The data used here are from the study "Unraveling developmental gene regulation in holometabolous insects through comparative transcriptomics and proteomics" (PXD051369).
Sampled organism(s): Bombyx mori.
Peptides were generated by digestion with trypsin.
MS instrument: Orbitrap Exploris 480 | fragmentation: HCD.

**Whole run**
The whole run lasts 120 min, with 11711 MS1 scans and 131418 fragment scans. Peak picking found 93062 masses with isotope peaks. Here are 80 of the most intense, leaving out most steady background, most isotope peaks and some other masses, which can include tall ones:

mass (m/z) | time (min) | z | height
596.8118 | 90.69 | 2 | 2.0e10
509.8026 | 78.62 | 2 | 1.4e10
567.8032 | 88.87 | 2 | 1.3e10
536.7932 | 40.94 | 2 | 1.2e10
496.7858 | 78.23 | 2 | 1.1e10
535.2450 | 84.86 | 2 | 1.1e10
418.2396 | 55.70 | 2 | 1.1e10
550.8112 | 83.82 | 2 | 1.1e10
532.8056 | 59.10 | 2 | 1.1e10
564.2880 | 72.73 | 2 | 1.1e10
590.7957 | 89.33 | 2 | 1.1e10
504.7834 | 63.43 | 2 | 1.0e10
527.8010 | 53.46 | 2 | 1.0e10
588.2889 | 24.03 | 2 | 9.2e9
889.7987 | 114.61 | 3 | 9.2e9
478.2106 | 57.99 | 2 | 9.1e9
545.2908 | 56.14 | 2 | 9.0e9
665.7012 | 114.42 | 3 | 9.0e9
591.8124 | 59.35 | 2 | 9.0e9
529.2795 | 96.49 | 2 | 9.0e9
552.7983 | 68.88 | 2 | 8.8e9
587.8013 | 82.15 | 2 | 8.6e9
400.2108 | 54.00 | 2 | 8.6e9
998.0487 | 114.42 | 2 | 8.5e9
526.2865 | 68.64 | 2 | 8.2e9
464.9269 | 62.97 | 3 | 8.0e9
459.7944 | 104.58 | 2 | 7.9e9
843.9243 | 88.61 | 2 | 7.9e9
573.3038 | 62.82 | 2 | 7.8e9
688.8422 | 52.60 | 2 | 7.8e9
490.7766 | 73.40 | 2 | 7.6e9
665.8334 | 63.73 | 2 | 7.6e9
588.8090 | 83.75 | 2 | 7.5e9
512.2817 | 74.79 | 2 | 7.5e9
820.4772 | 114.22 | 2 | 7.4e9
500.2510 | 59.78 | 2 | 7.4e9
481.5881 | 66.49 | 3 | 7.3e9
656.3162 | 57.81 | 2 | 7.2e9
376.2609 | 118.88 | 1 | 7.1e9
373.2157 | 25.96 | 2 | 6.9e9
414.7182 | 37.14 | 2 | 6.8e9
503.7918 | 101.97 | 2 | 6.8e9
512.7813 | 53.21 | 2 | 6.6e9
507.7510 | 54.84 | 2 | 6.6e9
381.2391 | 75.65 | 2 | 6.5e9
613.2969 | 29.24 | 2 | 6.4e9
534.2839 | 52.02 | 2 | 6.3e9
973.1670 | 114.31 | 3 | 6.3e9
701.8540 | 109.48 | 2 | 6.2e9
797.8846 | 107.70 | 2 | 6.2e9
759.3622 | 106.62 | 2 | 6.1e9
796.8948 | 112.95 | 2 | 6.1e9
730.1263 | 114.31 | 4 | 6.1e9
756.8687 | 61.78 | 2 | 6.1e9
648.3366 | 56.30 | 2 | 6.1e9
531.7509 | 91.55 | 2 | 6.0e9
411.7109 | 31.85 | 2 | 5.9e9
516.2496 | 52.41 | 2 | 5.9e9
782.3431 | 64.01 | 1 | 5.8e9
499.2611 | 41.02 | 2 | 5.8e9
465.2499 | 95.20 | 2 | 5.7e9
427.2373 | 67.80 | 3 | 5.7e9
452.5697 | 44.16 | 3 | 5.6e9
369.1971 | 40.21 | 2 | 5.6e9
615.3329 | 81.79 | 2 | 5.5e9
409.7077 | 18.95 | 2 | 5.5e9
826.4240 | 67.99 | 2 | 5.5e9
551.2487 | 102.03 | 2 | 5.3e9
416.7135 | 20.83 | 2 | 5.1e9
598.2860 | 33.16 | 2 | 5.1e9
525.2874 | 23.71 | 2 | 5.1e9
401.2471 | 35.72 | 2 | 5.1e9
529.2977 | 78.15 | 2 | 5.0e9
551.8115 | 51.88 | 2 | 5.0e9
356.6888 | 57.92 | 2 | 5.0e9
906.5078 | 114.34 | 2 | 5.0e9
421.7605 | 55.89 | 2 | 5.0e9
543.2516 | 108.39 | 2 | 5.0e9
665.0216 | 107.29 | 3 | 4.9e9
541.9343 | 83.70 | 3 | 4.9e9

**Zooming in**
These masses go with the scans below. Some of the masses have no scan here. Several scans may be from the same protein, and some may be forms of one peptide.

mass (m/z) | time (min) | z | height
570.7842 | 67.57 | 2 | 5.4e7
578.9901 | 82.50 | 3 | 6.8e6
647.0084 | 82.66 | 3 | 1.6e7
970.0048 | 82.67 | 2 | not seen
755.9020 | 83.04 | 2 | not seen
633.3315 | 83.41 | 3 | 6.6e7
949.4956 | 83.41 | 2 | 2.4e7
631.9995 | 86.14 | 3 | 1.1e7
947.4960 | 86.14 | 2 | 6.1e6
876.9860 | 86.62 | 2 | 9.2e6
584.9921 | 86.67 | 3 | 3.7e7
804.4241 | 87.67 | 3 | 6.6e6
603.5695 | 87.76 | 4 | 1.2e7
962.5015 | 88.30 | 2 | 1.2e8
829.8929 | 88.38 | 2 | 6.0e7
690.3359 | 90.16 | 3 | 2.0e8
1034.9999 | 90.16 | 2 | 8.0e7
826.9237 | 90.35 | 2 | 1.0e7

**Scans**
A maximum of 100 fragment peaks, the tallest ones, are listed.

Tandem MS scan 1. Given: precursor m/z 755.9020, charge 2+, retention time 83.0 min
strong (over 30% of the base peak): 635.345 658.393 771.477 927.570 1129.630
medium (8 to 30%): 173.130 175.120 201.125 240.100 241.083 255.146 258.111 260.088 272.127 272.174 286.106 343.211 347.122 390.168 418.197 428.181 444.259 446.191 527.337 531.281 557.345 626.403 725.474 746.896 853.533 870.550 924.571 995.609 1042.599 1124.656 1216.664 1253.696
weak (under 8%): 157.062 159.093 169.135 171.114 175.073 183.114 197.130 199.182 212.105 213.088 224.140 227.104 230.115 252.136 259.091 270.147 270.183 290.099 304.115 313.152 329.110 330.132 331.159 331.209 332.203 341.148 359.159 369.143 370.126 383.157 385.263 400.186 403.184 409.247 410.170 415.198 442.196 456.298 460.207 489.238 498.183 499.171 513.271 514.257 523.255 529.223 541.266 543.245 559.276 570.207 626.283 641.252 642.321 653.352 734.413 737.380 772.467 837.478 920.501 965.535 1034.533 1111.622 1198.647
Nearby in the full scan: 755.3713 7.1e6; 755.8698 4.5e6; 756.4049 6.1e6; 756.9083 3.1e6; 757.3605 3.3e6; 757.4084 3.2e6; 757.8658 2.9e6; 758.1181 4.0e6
Identified fragments: {"175.120": "y1 +R", "272.174": "y2 +P", "385.263": "y3 +L", "456.298": "y4 +A", "527.337": "y5 +A", "626.403": "y6 +V", "725.474": "y7 +V", "853.533": "y8 +Q", "924.571": "y9 +A", "995.609": "y10 +A", "1124.656": "y11 +E", "1253.696": "y12 +E", "258.111": "b2 +QE", "255.146": "y2-NH3", "240.100": "b2-H2O", "241.083": "b2-NH3", "369.143": "b3-H2O", "370.126": "b3-NH3", "498.183": "b4-H2O", "499.171": "b4-NH3", "570.207": "b5-NH3", "641.252": "b6-NH3", "230.115": "a2", "359.159": "a3", "746.896": "parent-H2O++", "270.183": "internal VVA", "272.127": "internal EAA", "330.132": "internal EEA", "400.186": "internal EAAQ"}
Best candidate: QEEEAAQVVAALPR
Match confidence: 99%
Other contenders: none close
From: a variant or close relative of Vitellogenin (VG, Q27309)

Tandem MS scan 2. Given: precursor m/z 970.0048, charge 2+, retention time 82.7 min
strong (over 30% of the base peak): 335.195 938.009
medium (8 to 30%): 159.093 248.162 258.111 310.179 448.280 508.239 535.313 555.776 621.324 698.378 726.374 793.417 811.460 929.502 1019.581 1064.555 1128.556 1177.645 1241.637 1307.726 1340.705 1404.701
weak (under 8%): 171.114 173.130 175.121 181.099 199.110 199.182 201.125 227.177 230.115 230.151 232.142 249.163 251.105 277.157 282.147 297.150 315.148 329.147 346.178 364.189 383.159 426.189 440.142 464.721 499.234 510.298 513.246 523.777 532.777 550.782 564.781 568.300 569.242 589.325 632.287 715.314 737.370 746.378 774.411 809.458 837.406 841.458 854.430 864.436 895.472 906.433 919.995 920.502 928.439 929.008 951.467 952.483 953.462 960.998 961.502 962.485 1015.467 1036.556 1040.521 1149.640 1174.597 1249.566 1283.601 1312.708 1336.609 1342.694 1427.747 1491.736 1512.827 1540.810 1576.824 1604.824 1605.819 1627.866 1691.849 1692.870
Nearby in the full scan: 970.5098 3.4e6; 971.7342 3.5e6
Identified fragments: {"248.162": "y2 +TK", "335.195": "y3 +S", "448.280": "y4 +L", "535.313": "y5 +S", "698.378": "y6 +Y", "811.460": "y7 +L", "1307.726": "y12", "841.458": "y15++ +AM[Oxidation]R", "258.111": "b2 +AE[Carbamidomethyl]", "329.147": "b3 +A", "632.287": "b5 +M[Oxidation]R", "928.439": "b8 +PAQ", "464.721": "b8++", "1015.467": "b9 +S", "508.239": "b9++", "1128.556": "b10 +I", "564.781": "b10++", "1241.637": "b11 +L", "621.324": "b11++", "1404.701": "b12 +Y", "1491.736": "b13 +S", "746.378": "b13++", "1604.824": "b14 +L", "1691.849": "b15 +S", "230.151": "y2-H2O", "809.458": "y15-CH4SO++", "864.436": "b8-CH4SO", "951.467": "b9-CH4SO", "499.234": "b9-H2O++", "1064.555": "b10-CH4SO", "555.776": "b10-H2O++", "1177.645": "b11-CH4SO", "1340.705": "b12-CH4SO", "1427.747": "b13-CH4SO", "737.370": "b13-H2O++", "1627.866": "b15-CH4SO", "230.115": "a2", "1576.824": "a14", "938.009": "parent-CH4SO++", "960.998": "parent-H2O++", "961.502": "parent-NH3++", "173.130": "internal SI-CO", "199.182": "internal IL-CO", "201.125": "internal SI", "227.177": "internal IL", "249.163": "internal LY-CO", "251.105": "internal YS", "277.157": "internal LY", "346.178": "internal LYS-H2O", "364.189": "internal LYS", "1605.819": "b14 iso1"}
Best candidate: AE[Carbamidomethyl]AM[Oxidation]RPAQSILYSLSTK
Match confidence: 35%
Other contenders: [Carbamidomethyl]-AEAM[Oxidation]RPAQSILYSLSTK - 30%
From: a variant or close relative of Vitellogenin (VG, Q27309), if the peptide is right

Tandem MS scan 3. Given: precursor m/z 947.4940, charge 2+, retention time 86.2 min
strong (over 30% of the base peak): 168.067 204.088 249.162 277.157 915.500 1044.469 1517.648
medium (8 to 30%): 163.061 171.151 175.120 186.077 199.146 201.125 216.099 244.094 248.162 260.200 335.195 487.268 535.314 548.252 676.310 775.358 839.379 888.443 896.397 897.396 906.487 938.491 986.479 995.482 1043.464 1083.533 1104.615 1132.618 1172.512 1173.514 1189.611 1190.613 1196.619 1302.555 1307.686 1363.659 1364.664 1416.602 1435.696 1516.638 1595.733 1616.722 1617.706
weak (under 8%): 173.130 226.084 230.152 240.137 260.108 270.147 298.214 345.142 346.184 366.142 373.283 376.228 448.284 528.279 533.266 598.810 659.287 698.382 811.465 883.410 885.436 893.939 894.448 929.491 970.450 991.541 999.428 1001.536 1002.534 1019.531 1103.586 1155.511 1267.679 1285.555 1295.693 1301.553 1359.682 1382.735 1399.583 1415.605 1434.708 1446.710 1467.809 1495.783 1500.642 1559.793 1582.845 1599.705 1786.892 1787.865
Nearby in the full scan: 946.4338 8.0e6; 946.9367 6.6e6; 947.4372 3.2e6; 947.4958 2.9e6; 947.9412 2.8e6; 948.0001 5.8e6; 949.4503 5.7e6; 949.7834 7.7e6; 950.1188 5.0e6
Identified fragments: -
Best candidate: no reliable match

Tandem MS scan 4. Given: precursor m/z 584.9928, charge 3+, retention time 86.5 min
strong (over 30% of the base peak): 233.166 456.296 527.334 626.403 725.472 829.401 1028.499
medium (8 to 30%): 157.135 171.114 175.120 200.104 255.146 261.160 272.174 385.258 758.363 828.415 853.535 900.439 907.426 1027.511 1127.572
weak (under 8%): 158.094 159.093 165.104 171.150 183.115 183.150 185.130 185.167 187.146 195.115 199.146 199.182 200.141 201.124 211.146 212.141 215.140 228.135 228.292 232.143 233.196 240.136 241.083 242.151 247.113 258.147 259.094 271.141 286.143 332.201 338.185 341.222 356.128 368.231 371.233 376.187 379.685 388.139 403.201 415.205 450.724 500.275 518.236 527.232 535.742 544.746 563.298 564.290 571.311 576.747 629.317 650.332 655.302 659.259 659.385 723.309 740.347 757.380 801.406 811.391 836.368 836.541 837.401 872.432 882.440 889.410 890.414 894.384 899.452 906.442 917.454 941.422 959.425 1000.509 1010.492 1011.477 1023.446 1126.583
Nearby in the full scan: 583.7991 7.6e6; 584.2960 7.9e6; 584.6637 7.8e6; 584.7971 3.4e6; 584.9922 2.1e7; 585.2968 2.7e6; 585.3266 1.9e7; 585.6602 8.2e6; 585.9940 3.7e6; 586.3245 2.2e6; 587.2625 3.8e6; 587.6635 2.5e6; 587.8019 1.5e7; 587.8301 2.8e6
Compared with scan 1, the neutral mass is about 242.17 Da heavier. The peaks in common include that scan's y1, y2, y3, y4, y5, y6, y7 and y8. Shifted by that mass: scan 1's b2 to 500.275 (b4 here).
Identified fragments: {"175.120": "y1 +R", "272.174": "y2 +P", "385.258": "y3 +L", "456.296": "y4 +A", "527.334": "y5 +A", "626.403": "y6 +V", "725.472": "y7 +V", "853.535": "y8 +Q", "371.233": "b3 +KIQ[Deamidated]", "500.275": "b4 +E", "629.317": "b5 +E", "758.363": "b6 +E", "379.685": "b6++", "829.401": "b7 +A", "415.205": "b7++", "900.439": "b8 +A", "450.724": "b8++", "1028.499": "b9 +Q", "1127.572": "b10 +V", "564.290": "b10++", "158.094": "y1-NH3", "255.146": "y2-NH3", "368.231": "y3-NH3", "740.347": "b6-H2O", "811.391": "b7-H2O", "1010.492": "b9-H2O", "1011.477": "b9-NH3", "801.406": "a7", "157.135": "internal AL-CO", "171.114": "internal VA", "171.150": "internal VV-CO", "183.150": "internal LP-CO", "185.130": "internal AL", "199.146": "internal VV", "200.104": "internal AQ", "200.141": "internal QV-CO", "211.146": "internal LP", "228.135": "internal QV", "241.083": "internal Q[Deamidated]E-H2O", "242.151": "internal VAA", "259.094": "internal Q[Deamidated]E", "271.141": "internal AAQ", "341.222": "internal VVAA", "388.139": "internal Q[Deamidated]EE"}
Best candidate: KIQ[Deamidated]EEEAAQVVAALPR
Match confidence: 95%
Other contenders: none close
From: a variant or close relative of Vitellogenin (VG, Q27309)

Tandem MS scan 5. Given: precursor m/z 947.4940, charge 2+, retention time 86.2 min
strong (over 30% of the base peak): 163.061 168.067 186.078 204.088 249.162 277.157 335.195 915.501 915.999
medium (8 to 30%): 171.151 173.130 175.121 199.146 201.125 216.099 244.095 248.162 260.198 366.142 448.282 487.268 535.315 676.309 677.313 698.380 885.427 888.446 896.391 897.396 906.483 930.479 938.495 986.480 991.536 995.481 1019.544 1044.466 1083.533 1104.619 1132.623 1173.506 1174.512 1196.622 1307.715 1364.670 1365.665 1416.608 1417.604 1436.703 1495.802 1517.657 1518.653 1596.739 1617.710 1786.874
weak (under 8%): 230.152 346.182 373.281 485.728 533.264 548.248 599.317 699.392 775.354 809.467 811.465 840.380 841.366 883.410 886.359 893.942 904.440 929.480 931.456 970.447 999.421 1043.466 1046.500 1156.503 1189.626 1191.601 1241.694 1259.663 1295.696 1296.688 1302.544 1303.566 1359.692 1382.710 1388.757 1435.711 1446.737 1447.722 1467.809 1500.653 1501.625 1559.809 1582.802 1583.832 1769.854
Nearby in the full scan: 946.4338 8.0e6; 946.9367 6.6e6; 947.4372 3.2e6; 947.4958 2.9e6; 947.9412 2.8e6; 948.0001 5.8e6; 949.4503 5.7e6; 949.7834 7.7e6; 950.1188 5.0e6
Identified fragments: {"248.162": "y2 +TK", "335.195": "y3 +S", "448.282": "y4 +L", "535.315": "y5 +S", "698.380": "y6 +Y", "811.465": "y7 +L", "1307.715": "y12", "883.410": "b8", "970.447": "b9 +S", "485.728": "b9++", "1083.533": "b10 +I", "1196.622": "b11 +L", "1359.692": "b12 +Y", "1446.737": "b13 +S", "1559.809": "b14 +L", "230.152": "y2-H2O", "533.264": "b10-H2O++", "938.495": "parent-H2O++"}
Best candidate: [Formyl]-AEAMRPAQSILYSLSTK
Match confidence: 25%
Other contenders: none close
From: a variant or close relative of Vitellogenin (VG, Q27309), if the peptide is right

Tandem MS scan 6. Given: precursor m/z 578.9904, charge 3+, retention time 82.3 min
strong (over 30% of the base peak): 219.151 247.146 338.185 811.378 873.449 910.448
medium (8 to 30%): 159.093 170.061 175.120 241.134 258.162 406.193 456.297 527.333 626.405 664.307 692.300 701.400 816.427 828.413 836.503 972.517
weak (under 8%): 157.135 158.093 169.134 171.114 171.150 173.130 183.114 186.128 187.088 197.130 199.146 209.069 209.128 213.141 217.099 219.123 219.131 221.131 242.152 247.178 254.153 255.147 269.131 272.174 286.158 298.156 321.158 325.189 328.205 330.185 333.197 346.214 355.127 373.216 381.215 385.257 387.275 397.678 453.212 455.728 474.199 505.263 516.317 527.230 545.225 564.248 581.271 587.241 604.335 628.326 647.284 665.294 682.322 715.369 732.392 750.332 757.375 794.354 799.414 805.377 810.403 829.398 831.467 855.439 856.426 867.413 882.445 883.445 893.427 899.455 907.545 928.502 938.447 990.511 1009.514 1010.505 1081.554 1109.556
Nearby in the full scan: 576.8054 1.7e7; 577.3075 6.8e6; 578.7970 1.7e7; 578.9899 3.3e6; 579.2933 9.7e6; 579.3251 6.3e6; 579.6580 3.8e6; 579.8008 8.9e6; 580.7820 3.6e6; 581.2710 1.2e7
Relative to scan 4, the neutral mass is about 18.01 Da lighter. Recurring here: that scan's y1, y2, y3, y4, y5 and y6. Shifted by that mass: scan 4's b10 to 1109.556.
Identified fragments: {"175.120": "y1 +R", "272.174": "y2 +P", "385.257": "y3 +L", "456.297": "y4 +A", "527.333": "y5 +A", "626.405": "y6 +V", "836.503": "y8 +Q[Ammonia-loss]V", "907.545": "y9 +A", "628.326": "b5", "757.375": "b6 +E", "828.413": "b7 +A", "899.455": "b8 +A", "1109.556": "b10 +Q[Ammonia-loss]V", "732.392": "b14++", "158.093": "y1-NH3", "255.147": "y2-NH3", "810.403": "b7-H2O", "811.378": "b7-NH3", "406.193": "b7-NH3++", "1081.554": "a10", "242.152": "internal VAA", "381.215": "internal AQ[Ammonia-loss]VV"}
Best candidate: KIQEEEAAQ[Ammonia-loss]VVAALPR
Match confidence: 70%
Other contenders: none close
From: a variant or close relative of Vitellogenin (VG, Q27309), if the peptide is right

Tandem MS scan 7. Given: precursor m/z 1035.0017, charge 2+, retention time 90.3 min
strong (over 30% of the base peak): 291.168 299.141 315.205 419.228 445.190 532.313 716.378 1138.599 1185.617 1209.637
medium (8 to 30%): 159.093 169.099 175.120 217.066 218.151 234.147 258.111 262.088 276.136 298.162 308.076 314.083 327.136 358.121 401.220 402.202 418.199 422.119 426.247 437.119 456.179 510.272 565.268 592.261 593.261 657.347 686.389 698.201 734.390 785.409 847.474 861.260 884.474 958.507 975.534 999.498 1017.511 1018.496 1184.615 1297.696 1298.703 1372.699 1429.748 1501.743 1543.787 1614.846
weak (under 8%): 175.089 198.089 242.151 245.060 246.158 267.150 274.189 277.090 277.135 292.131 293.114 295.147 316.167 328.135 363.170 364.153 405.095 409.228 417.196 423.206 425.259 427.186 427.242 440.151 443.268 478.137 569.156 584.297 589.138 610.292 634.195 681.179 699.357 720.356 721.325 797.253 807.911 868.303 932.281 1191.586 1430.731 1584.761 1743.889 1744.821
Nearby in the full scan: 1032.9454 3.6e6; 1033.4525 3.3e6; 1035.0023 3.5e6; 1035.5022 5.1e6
Identified fragments: {"175.120": "y1 +R", "246.158": "y2 +A", "409.228": "y3 +Y", "510.272": "y4 +T", "657.347": "y5 +F", "785.409": "y6 +Q", "884.474": "y7 +V", "999.498": "y8 +D", "1184.615": "y9 +K[Carbamidomethyl]", "1297.696": "y10 +I", "327.136": "b2 +YY", "456.179": "b3 +E", "593.261": "b9++", "584.297": "y9-NH3++", "299.141": "a2", "1185.617": "y9 iso1"}
Best candidate: YYEANMIK[Carbamidomethyl]DVQFTYAR
Match confidence: 90%
Other contenders: none close
From: a variant or close relative of Vitellogenin (VG, Q27309)

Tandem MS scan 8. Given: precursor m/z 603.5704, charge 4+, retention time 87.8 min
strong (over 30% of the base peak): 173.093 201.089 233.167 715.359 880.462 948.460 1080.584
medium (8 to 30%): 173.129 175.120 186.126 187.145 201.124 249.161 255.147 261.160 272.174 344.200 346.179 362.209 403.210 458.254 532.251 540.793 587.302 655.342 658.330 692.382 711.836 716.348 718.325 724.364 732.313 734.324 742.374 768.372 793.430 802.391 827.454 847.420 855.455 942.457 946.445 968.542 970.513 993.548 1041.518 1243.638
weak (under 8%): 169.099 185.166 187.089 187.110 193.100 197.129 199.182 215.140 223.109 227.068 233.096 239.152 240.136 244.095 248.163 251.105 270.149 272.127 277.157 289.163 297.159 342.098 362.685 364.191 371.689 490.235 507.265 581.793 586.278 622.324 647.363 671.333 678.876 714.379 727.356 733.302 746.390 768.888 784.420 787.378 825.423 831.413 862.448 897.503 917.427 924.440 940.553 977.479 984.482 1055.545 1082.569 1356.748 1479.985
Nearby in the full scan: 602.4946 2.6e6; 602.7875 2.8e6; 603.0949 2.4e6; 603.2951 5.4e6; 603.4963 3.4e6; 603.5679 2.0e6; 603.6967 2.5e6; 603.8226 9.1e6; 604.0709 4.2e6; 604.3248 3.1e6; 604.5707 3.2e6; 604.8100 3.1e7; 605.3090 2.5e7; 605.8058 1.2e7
Identified fragments: {"248.163": "y2 +TK", "507.265": "y4 +QM", "692.382": "y5 +K[Carbamidomethyl]", "793.430": "y6 +T", "880.462": "y7 +S", "993.548": "y8 +L", "1080.584": "y9 +S", "540.793": "y9++", "1243.638": "y10 +Y", "622.324": "y10++", "1356.748": "y11 +L", "678.876": "y11++", "201.089": "b2 +AE", "272.127": "b3 +A", "727.356": "b7", "942.457": "b9 +QS", "1055.545": "b10 +I", "1082.569": "b19++", "490.235": "y4-NH3", "862.448": "y7-H2O", "924.440": "b9-H2O", "173.093": "a2", "297.159": "internal PAQ", "346.179": "internal LYS-H2O", "364.191": "internal LYS"}
Best candidate: AEAMRPAQSILYSLSTK[Carbamidomethyl]QMTK
Match confidence: 90%
Other contenders: none close
From: a variant or close relative of Vitellogenin (VG, Q27309)

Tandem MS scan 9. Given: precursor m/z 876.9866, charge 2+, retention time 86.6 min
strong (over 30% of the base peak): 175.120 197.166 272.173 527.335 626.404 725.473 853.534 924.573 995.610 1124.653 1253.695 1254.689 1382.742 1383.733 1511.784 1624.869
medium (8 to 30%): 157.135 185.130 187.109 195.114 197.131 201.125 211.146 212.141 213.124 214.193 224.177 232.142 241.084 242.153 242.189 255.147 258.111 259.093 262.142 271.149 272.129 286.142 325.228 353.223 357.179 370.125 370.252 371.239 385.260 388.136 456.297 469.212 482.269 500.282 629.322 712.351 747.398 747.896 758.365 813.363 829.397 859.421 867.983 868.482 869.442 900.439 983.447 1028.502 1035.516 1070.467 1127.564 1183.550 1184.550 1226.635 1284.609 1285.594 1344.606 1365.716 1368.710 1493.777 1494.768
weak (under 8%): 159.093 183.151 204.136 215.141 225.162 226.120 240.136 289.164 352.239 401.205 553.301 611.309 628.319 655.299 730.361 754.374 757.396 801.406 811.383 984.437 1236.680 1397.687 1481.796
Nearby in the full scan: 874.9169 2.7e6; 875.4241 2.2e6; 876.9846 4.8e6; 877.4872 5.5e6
The same neutral mass as scan 4, in a different charge state and at about the same time. Shared peaks include that scan's y1, y2, y3, y4, y5, y6, y7 and y8.
Identified fragments: {"175.120": "y1 +R", "272.173": "y2 +P", "385.260": "y3 +L", "456.297": "y4 +A", "527.335": "y5 +A", "626.404": "y6 +V", "725.473": "y7 +V", "853.534": "y8 +Q", "924.573": "y9 +A", "995.610": "y10 +A", "1124.653": "y11 +E", "1253.695": "y12 +E", "1382.742": "y13 +E", "1511.784": "y14 +Q[Deamidated]", "1624.869": "y15 +I", "242.189": "b2 +KI", "500.282": "b4 +Q[Deamidated]E", "629.322": "b5 +E", "758.365": "b6 +E", "829.397": "b7 +A", "900.439": "b8 +A", "1028.502": "b9 +Q", "1127.564": "b10 +V", "1226.635": "b11 +V", "1368.710": "b13 +AA", "1481.796": "b14 +L", "255.147": "y2-NH3", "1236.680": "y12-NH3", "1365.716": "y13-NH3", "1493.777": "y14-H2O", "1494.768": "y14-NH3", "224.177": "b2-H2O", "225.162": "b2-NH3", "353.223": "b3-H2O", "482.269": "b4-H2O", "611.309": "b5-H2O", "811.383": "b7-H2O", "214.193": "a2", "801.406": "a7", "867.983": "parent-H2O++", "157.135": "internal AL-CO", "183.151": "internal LP-CO", "185.130": "internal AL", "211.146": "internal LP", "241.084": "internal Q[Deamidated]E-H2O", "242.153": "internal VAA", "259.093": "internal Q[Deamidated]E", "272.129": "internal EAA", "370.125": "internal Q[Deamidated]EE-H2O", "388.136": "internal Q[Deamidated]EE", "868.482": "parent-H2O++ iso1", "1254.689": "y12 iso1"}
Best candidate: KIQ[Deamidated]EEEAAQVVAALPR
Match confidence: 80%
Other contenders: none close
From: a variant or close relative of Vitellogenin (VG, Q27309), if the peptide is right

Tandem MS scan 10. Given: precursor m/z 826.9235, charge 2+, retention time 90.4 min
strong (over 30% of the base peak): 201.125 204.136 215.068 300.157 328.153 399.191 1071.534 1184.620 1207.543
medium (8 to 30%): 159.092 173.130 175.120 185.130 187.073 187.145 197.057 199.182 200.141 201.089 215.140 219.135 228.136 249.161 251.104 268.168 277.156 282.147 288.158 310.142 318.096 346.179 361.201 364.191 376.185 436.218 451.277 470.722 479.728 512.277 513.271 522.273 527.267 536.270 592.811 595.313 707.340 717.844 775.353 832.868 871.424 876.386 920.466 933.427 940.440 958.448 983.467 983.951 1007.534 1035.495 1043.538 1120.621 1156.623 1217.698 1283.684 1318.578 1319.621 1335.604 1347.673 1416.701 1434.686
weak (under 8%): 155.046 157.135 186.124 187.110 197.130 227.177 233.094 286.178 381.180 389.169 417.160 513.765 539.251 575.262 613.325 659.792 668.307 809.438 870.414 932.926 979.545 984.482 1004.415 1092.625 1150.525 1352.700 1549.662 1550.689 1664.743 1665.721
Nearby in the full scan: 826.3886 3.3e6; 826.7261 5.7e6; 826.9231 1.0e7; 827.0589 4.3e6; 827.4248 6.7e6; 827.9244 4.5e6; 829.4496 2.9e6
Identified fragments: {"219.135": "y2 +LS", "201.089": "b2 +AE", "575.262": "b5 +AM[Oxidation]R", "871.424": "b8 +PAQ", "436.218": "b8++", "958.448": "b9 +S", "479.728": "b9++", "1071.534": "b10 +I", "536.270": "b10++", "1184.620": "b11 +L", "592.811": "b11++", "1347.673": "b12 +Y", "201.125": "y2-H2O", "288.158": "y3-H2O", "940.440": "b9-H2O", "470.722": "b9-H2O++", "1007.534": "b10-CH4SO", "527.267": "b10-H2O++", "1120.621": "b11-CH4SO", "1283.684": "b12-CH4SO", "1416.701": "b13-H2O", "1043.538": "a10", "1156.623": "a11", "346.179": "internal LYS-H2O", "364.191": "internal LYS"}
Best candidate: AEAM[Oxidation]RPAQSILYSLS
Match confidence: 99%
Other contenders: none close
From: a variant or close relative of Vitellogenin (VG, Q27309)

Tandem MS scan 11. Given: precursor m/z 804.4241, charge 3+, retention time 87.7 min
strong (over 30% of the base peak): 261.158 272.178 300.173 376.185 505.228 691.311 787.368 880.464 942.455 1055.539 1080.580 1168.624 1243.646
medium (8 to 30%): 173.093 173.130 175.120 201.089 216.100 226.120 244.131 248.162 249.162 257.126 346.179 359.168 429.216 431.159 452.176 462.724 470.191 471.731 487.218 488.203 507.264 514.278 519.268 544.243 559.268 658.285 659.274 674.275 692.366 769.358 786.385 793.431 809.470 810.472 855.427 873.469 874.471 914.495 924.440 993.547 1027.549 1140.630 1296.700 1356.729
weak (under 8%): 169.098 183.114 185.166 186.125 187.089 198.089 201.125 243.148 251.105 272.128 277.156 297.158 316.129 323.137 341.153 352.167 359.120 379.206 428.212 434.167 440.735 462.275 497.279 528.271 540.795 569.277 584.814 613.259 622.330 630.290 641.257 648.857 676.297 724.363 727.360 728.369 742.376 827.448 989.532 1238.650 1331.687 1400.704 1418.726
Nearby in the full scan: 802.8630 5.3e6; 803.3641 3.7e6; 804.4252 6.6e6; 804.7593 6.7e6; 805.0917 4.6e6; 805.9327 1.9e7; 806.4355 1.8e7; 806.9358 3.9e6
Same neutral mass as scan 8, in a different charge state and at about the same time. The peaks in common include that scan's y6, y7, y8, y9, y9++, y10, y10++ and y11.
Identified fragments: {"248.162": "y2 +TK", "379.206": "y3 +M", "507.264": "y4 +Q", "793.431": "y6 +TK[Carbamidomethyl]", "880.464": "y7 +S", "440.735": "y7++", "993.547": "y8 +L", "497.279": "y8++", "1080.580": "y9 +S", "540.795": "y9++", "1243.646": "y10 +Y", "622.330": "y10++", "1356.729": "y11 +L", "201.089": "b2 +AE", "272.128": "b3 +A", "559.268": "b5 +MR", "727.360": "b7 +PA", "855.427": "b8 +Q", "428.212": "b8++", "942.455": "b9 +S", "471.731": "b9++", "1055.539": "b10 +I", "528.271": "b10++", "1168.624": "b11 +L", "584.814": "b11++", "1331.687": "b12 +Y", "1418.726": "b13 +S", "924.440": "b9-H2O", "462.724": "b9-H2O++", "519.268": "b10-H2O++", "1400.704": "b13-H2O", "173.093": "a2", "244.131": "a3", "1027.549": "a10", "1140.630": "a11", "297.158": "internal PAQ"}
Best candidate: AEAMRPAQSILYSLSTK[Carbamidomethyl]QMTK
Match confidence: 75%
Other contenders: none close
From: a variant or close relative of Vitellogenin (VG, Q27309), if the peptide is right

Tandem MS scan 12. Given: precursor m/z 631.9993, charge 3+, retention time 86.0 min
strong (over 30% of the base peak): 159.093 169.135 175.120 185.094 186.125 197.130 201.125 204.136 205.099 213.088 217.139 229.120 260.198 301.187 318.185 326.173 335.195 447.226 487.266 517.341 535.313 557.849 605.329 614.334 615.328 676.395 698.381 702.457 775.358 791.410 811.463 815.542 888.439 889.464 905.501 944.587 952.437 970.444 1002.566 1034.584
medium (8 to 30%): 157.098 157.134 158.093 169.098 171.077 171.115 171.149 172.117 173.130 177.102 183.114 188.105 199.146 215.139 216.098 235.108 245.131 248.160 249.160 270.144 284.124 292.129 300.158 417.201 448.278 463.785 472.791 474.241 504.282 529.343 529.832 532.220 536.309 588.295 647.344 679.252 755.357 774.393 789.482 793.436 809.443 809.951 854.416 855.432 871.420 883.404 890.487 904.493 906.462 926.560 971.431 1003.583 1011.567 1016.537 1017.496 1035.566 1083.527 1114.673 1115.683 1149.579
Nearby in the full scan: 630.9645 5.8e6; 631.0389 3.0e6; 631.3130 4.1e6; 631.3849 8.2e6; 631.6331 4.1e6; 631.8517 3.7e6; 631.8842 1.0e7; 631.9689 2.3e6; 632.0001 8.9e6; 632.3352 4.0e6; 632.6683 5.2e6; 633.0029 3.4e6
Identified fragments: {"248.160": "y2 +TK", "335.195": "y3 +S", "448.278": "y4 +L", "535.313": "y5 +S", "698.381": "y6 +Y", "811.463": "y7 +L", "1011.567": "y9 +SI", "755.357": "b7", "883.404": "b8 +Q", "970.444": "b9 +S", "1083.527": "b10 +I", "159.093": "y3-H2O++", "793.436": "y7-H2O", "889.464": "y16-NH3++", "952.437": "b9-H2O"}
Best candidate: [Formyl]-AEAMRPAQSILYSLSTK
Match confidence: 75%
Other contenders: none close
From: a variant or close relative of Vitellogenin (VG, Q27309), if the peptide is right

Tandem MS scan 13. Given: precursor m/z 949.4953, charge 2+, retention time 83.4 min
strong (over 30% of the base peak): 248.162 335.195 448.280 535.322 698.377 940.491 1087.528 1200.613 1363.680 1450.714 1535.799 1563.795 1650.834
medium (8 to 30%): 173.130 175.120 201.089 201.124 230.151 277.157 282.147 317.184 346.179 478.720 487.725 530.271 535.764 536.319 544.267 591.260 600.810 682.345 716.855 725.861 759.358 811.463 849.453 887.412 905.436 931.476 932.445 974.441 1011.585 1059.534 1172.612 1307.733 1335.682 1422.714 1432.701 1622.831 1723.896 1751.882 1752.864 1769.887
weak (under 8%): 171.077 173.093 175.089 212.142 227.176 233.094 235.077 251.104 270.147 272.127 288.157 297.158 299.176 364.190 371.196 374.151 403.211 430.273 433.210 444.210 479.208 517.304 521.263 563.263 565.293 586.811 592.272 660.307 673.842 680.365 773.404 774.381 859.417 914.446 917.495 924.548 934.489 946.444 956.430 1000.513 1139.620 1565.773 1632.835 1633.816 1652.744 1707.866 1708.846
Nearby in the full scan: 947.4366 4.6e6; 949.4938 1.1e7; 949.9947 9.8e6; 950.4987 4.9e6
Relative to scan 8, the neutral mass is about 513.28 Da lighter. The peaks in common include scan 8's b2, b3 and y2.
Identified fragments: {"248.162": "y2 +TK", "335.195": "y3 +S", "448.280": "y4 +L", "698.377": "y6 +YS", "811.463": "y7 +L", "924.548": "y8 +I", "1011.585": "y9 +S", "1307.733": "y12 +PAQ", "849.453": "y15++ +AM[Dioxidation]R", "201.089": "b2 +AE", "272.127": "b3 +A", "591.260": "b5 +M[Dioxidation]R", "759.358": "b7 +PA", "887.412": "b8 +Q", "444.210": "b8++", "974.441": "b9 +S", "487.725": "b9++", "1087.528": "b10 +I", "544.267": "b10++", "1200.613": "b11 +L", "600.810": "b11++", "1363.680": "b12 +Y", "682.345": "b12++", "1450.714": "b13 +S", "725.861": "b13++", "1563.795": "b14 +L", "1650.834": "b15 +S", "1751.882": "b16 +T", "230.151": "y2-H2O", "317.184": "y3-H2O", "430.273": "y4-H2O", "517.304": "y5-H2O", "680.365": "y6-H2O", "956.430": "b9-H2O", "478.720": "b9-H2O++", "479.208": "b9-NH3++", "1432.701": "b13-H2O", "716.855": "b13-H2O++", "1633.816": "b15-NH3", "173.093": "a2", "563.263": "a5", "859.417": "a8", "946.444": "a9", "1059.534": "a10", "1172.612": "a11", "1335.682": "a12", "1422.714": "a13", "1535.799": "a14", "1622.831": "a15", "940.491": "parent-H2O++", "173.130": "internal SI-CO", "201.124": "internal SI", "227.176": "internal IL", "233.094": "internal YS-H2O", "235.077": "internal AM[Dioxidation]", "251.104": "internal YS", "270.147": "internal SLS-H2O", "277.157": "internal LY", "288.157": "internal SLS", "297.158": "internal PAQ", "346.179": "internal LYS-H2O", "364.190": "internal LYS"}
Best candidate: AEAM[Dioxidation]RPAQSILYSLSTK
Match confidence: 90%
Other contenders: none close
From: a variant or close relative of Vitellogenin (VG, Q27309)

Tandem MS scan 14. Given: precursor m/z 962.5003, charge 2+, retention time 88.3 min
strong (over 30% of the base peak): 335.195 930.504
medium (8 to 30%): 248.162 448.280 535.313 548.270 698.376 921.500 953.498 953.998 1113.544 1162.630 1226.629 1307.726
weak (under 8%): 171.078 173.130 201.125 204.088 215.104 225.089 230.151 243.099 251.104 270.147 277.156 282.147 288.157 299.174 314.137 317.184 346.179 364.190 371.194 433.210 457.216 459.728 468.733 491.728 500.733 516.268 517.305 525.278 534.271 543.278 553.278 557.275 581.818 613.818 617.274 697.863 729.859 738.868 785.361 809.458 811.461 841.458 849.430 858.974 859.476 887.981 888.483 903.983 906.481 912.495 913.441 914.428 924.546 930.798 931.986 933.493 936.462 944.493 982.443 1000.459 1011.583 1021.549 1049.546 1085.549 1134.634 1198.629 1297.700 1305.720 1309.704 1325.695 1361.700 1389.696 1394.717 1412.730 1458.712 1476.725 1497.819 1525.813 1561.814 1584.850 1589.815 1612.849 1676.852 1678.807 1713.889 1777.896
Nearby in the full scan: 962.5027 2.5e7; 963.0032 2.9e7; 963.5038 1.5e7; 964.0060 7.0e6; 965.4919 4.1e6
Against scan 13, this peptide measures about 26.01 Da heavier. The peaks in common include scan 13's y2, y3, y4, y6, y7, y8, y9 and y12. Shifted by that mass, divided by the ion's charge: scan 13's b5 to 617.274, b7 to 785.361, b8++ to 457.216, b9 to 1000.459, b9++ to 500.733.
Identified fragments: {"248.162": "y2 +TK", "335.195": "y3 +S", "448.280": "y4 +L", "535.313": "y5 +S", "698.376": "y6 +Y", "811.461": "y7 +L", "924.546": "y8 +I", "1011.583": "y9 +S", "1307.726": "y12 +PAQ", "841.458": "y15++ +AM[Oxidation]R", "243.099": "b2 +[Acetyl]-AE", "314.137": "b3 +A", "617.274": "b5 +M[Oxidation]R", "785.361": "b7 +PA", "457.216": "b8++ +Q", "1000.459": "b9 +S", "500.733": "b9++", "1113.544": "b10 +I", "557.275": "b10++", "1226.629": "b11 +L", "613.818": "b11++", "1389.696": "b12 +Y", "1476.725": "b13 +S", "738.868": "b13++", "1589.815": "b14 +L", "1676.852": "b15 +S", "1777.896": "b16 +T", "230.151": "y2-H2O", "317.184": "y3-H2O", "517.305": "y5-H2O", "809.458": "y15-CH4SO++", "225.089": "b2-H2O", "553.278": "b5-CH4SO", "849.430": "b8-CH4SO", "936.462": "b9-CH4SO", "982.443": "b9-H2O", "491.728": "b9-H2O++", "1049.546": "b10-CH4SO", "548.270": "b10-H2O++", "1162.630": "b11-CH4SO", "1325.695": "b12-CH4SO", "1412.730": "b13-CH4SO", "1458.712": "b13-H2O", "729.859": "b13-H2O++", "1525.813": "b14-CH4SO", "1612.849": "b15-CH4SO", "1713.889": "b16-CH4SO", "215.104": "a2", "1085.549": "a10", "1198.629": "a11", "1361.700": "a12", "1561.814": "a14", "930.504": "parent-CH4SO++", "953.498": "parent-H2O++", "173.130": "internal SI-CO", "201.125": "internal SI", "251.104": "internal YS", "270.147": "internal SLS-H2O", "277.156": "internal LY", "288.157": "internal SLS", "346.179": "internal LYS-H2O", "364.190": "internal LYS", "953.998": "parent-H2O++ iso1"}
Best candidate: [Acetyl]-AEAM[Oxidation]RPAQSILYSLSTK
Match confidence: 60%
Other contenders: none close
From: a variant or close relative of Vitellogenin (VG, Q27309), if the peptide is right

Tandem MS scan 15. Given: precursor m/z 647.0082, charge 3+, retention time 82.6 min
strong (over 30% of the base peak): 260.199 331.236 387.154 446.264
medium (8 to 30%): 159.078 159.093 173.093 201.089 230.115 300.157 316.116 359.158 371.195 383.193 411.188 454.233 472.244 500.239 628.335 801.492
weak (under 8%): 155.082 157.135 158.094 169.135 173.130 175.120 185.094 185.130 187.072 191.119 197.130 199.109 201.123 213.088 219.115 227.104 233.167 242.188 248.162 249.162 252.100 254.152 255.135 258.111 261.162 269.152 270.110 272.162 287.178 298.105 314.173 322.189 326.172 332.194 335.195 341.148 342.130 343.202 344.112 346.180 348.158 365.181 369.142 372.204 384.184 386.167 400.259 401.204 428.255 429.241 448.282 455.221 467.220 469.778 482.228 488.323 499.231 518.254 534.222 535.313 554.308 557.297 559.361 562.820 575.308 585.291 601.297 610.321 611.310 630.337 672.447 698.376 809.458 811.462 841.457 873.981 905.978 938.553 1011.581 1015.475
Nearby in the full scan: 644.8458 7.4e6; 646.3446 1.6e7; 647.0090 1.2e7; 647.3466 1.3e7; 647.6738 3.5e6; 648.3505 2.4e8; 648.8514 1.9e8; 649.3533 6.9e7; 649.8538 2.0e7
Identified fragments: {"248.162": "y2 +TK", "335.195": "y3 +S", "448.282": "y4 +L", "535.313": "y5 +S", "698.376": "y6 +Y", "811.462": "y7 +L", "1011.581": "y9 +SI", "841.457": "y15++", "905.978": "y16++ +E", "258.111": "b2 +[Carbamidomethyl]-AE", "1015.475": "b9", "159.093": "y3-H2O++", "809.458": "y15-CH4SO++", "873.981": "y16-CH4SO++", "499.231": "b9-H2O++", "230.115": "a2"}
Best candidate: [Carbamidomethyl]-AEAM[Oxidation]RPAQSILYSLSTK
Match confidence: 35%
Other contenders: none close
From: a variant or close relative of Vitellogenin (VG, Q27309), if the peptide is right

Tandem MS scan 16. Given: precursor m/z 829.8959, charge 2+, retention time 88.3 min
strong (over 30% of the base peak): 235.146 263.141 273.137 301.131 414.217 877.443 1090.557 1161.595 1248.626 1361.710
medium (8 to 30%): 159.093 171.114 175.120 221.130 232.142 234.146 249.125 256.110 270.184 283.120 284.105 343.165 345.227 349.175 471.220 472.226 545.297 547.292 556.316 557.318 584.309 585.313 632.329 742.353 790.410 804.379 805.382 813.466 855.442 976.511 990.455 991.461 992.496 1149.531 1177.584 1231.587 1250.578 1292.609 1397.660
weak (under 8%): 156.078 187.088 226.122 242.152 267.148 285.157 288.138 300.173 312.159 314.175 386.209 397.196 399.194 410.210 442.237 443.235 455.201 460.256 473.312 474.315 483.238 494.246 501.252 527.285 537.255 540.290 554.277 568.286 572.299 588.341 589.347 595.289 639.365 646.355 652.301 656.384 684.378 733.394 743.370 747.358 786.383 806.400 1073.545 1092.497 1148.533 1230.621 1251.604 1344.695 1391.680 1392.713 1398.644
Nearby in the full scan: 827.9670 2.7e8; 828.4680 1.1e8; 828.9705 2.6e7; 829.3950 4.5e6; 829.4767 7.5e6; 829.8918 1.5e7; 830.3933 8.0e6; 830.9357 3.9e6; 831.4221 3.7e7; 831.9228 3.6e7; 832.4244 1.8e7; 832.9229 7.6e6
Identified fragments: {"234.146": "y2 +SK", "349.175": "y3 +D", "545.297": "y5 +PV", "632.329": "y6 +S", "747.358": "y7 +D", "804.379": "y8 +G", "990.455": "y9 +W", "1148.533": "y11 +GT", "263.141": "b2 +YV", "410.210": "b3 +F", "568.286": "b5 +TG", "527.285": "y5-H2O", "537.255": "y10-H2O++", "1292.609": "b12-H2O", "235.146": "a2", "540.290": "a5", "159.093": "W immonium"}
Best candidate: YVFTGTWGDSPVDSK
Match confidence: 99%
Other contenders: none close
From: a variant or close relative of Vitellogenin (VG, Q27309)

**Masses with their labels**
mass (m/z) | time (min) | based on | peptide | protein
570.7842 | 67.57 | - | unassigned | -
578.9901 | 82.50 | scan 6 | KIQEEEAAQ[Ammonia-loss]VVAALPR (uncertain) | a variant or close relative of VG, if the peptide is right
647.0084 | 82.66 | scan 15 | [Carbamidomethyl]-AEAM[Oxidation]RPAQSILYSLSTK (only a guess) | a variant or close relative of VG, if the peptide is right
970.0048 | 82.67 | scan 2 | AE[Carbamidomethyl]AM[Oxidation]RPAQSILYSLSTK (only a guess) | a variant or close relative of VG, if the peptide is right
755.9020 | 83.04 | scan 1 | QEEEAAQVVAALPR | a variant or close relative of VG
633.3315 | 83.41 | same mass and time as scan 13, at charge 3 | AEAM[Dioxidation]RPAQSILYSLSTK | a variant or close relative of VG
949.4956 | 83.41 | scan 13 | AEAM[Dioxidation]RPAQSILYSLSTK | a variant or close relative of VG
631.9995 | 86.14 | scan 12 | [Formyl]-AEAMRPAQSILYSLSTK (uncertain) | a variant or close relative of VG, if the peptide is right
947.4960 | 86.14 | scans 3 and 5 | [Formyl]-AEAMRPAQSILYSLSTK (only a guess) | a variant or close relative of VG, if the peptide is right
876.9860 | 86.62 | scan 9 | KIQ[Deamidated]EEEAAQVVAALPR (uncertain) | a variant or close relative of VG, if the peptide is right
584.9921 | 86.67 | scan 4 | KIQ[Deamidated]EEEAAQVVAALPR | a variant or close relative of VG
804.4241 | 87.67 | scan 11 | AEAMRPAQSILYSLSTK[Carbamidomethyl]QMTK (uncertain) | a variant or close relative of VG, if the peptide is right
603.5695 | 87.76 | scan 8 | AEAMRPAQSILYSLSTK[Carbamidomethyl]QMTK | a variant or close relative of VG
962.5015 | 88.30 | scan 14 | [Acetyl]-AEAM[Oxidation]RPAQSILYSLSTK (uncertain) | a variant or close relative of VG, if the peptide is right
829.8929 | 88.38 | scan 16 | YVFTGTWGDSPVDSK | a variant or close relative of VG
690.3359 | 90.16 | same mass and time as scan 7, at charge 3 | YYEANMIK[Carbamidomethyl]DVQFTYAR | a variant or close relative of VG
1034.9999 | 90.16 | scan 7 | YYEANMIK[Carbamidomethyl]DVQFTYAR | a variant or close relative of VG
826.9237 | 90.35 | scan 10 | AEAM[Oxidation]RPAQSILYSLS | a variant or close relative of VG

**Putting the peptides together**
- Scans 1, 4, 7, 8, 10, 13 and 16: 7 peptides of Vitellogenin (VG, Q27309) or of its close relatives. Scans 2, 5, 6, 9, 11, 12, 14 and 15 may belong here too.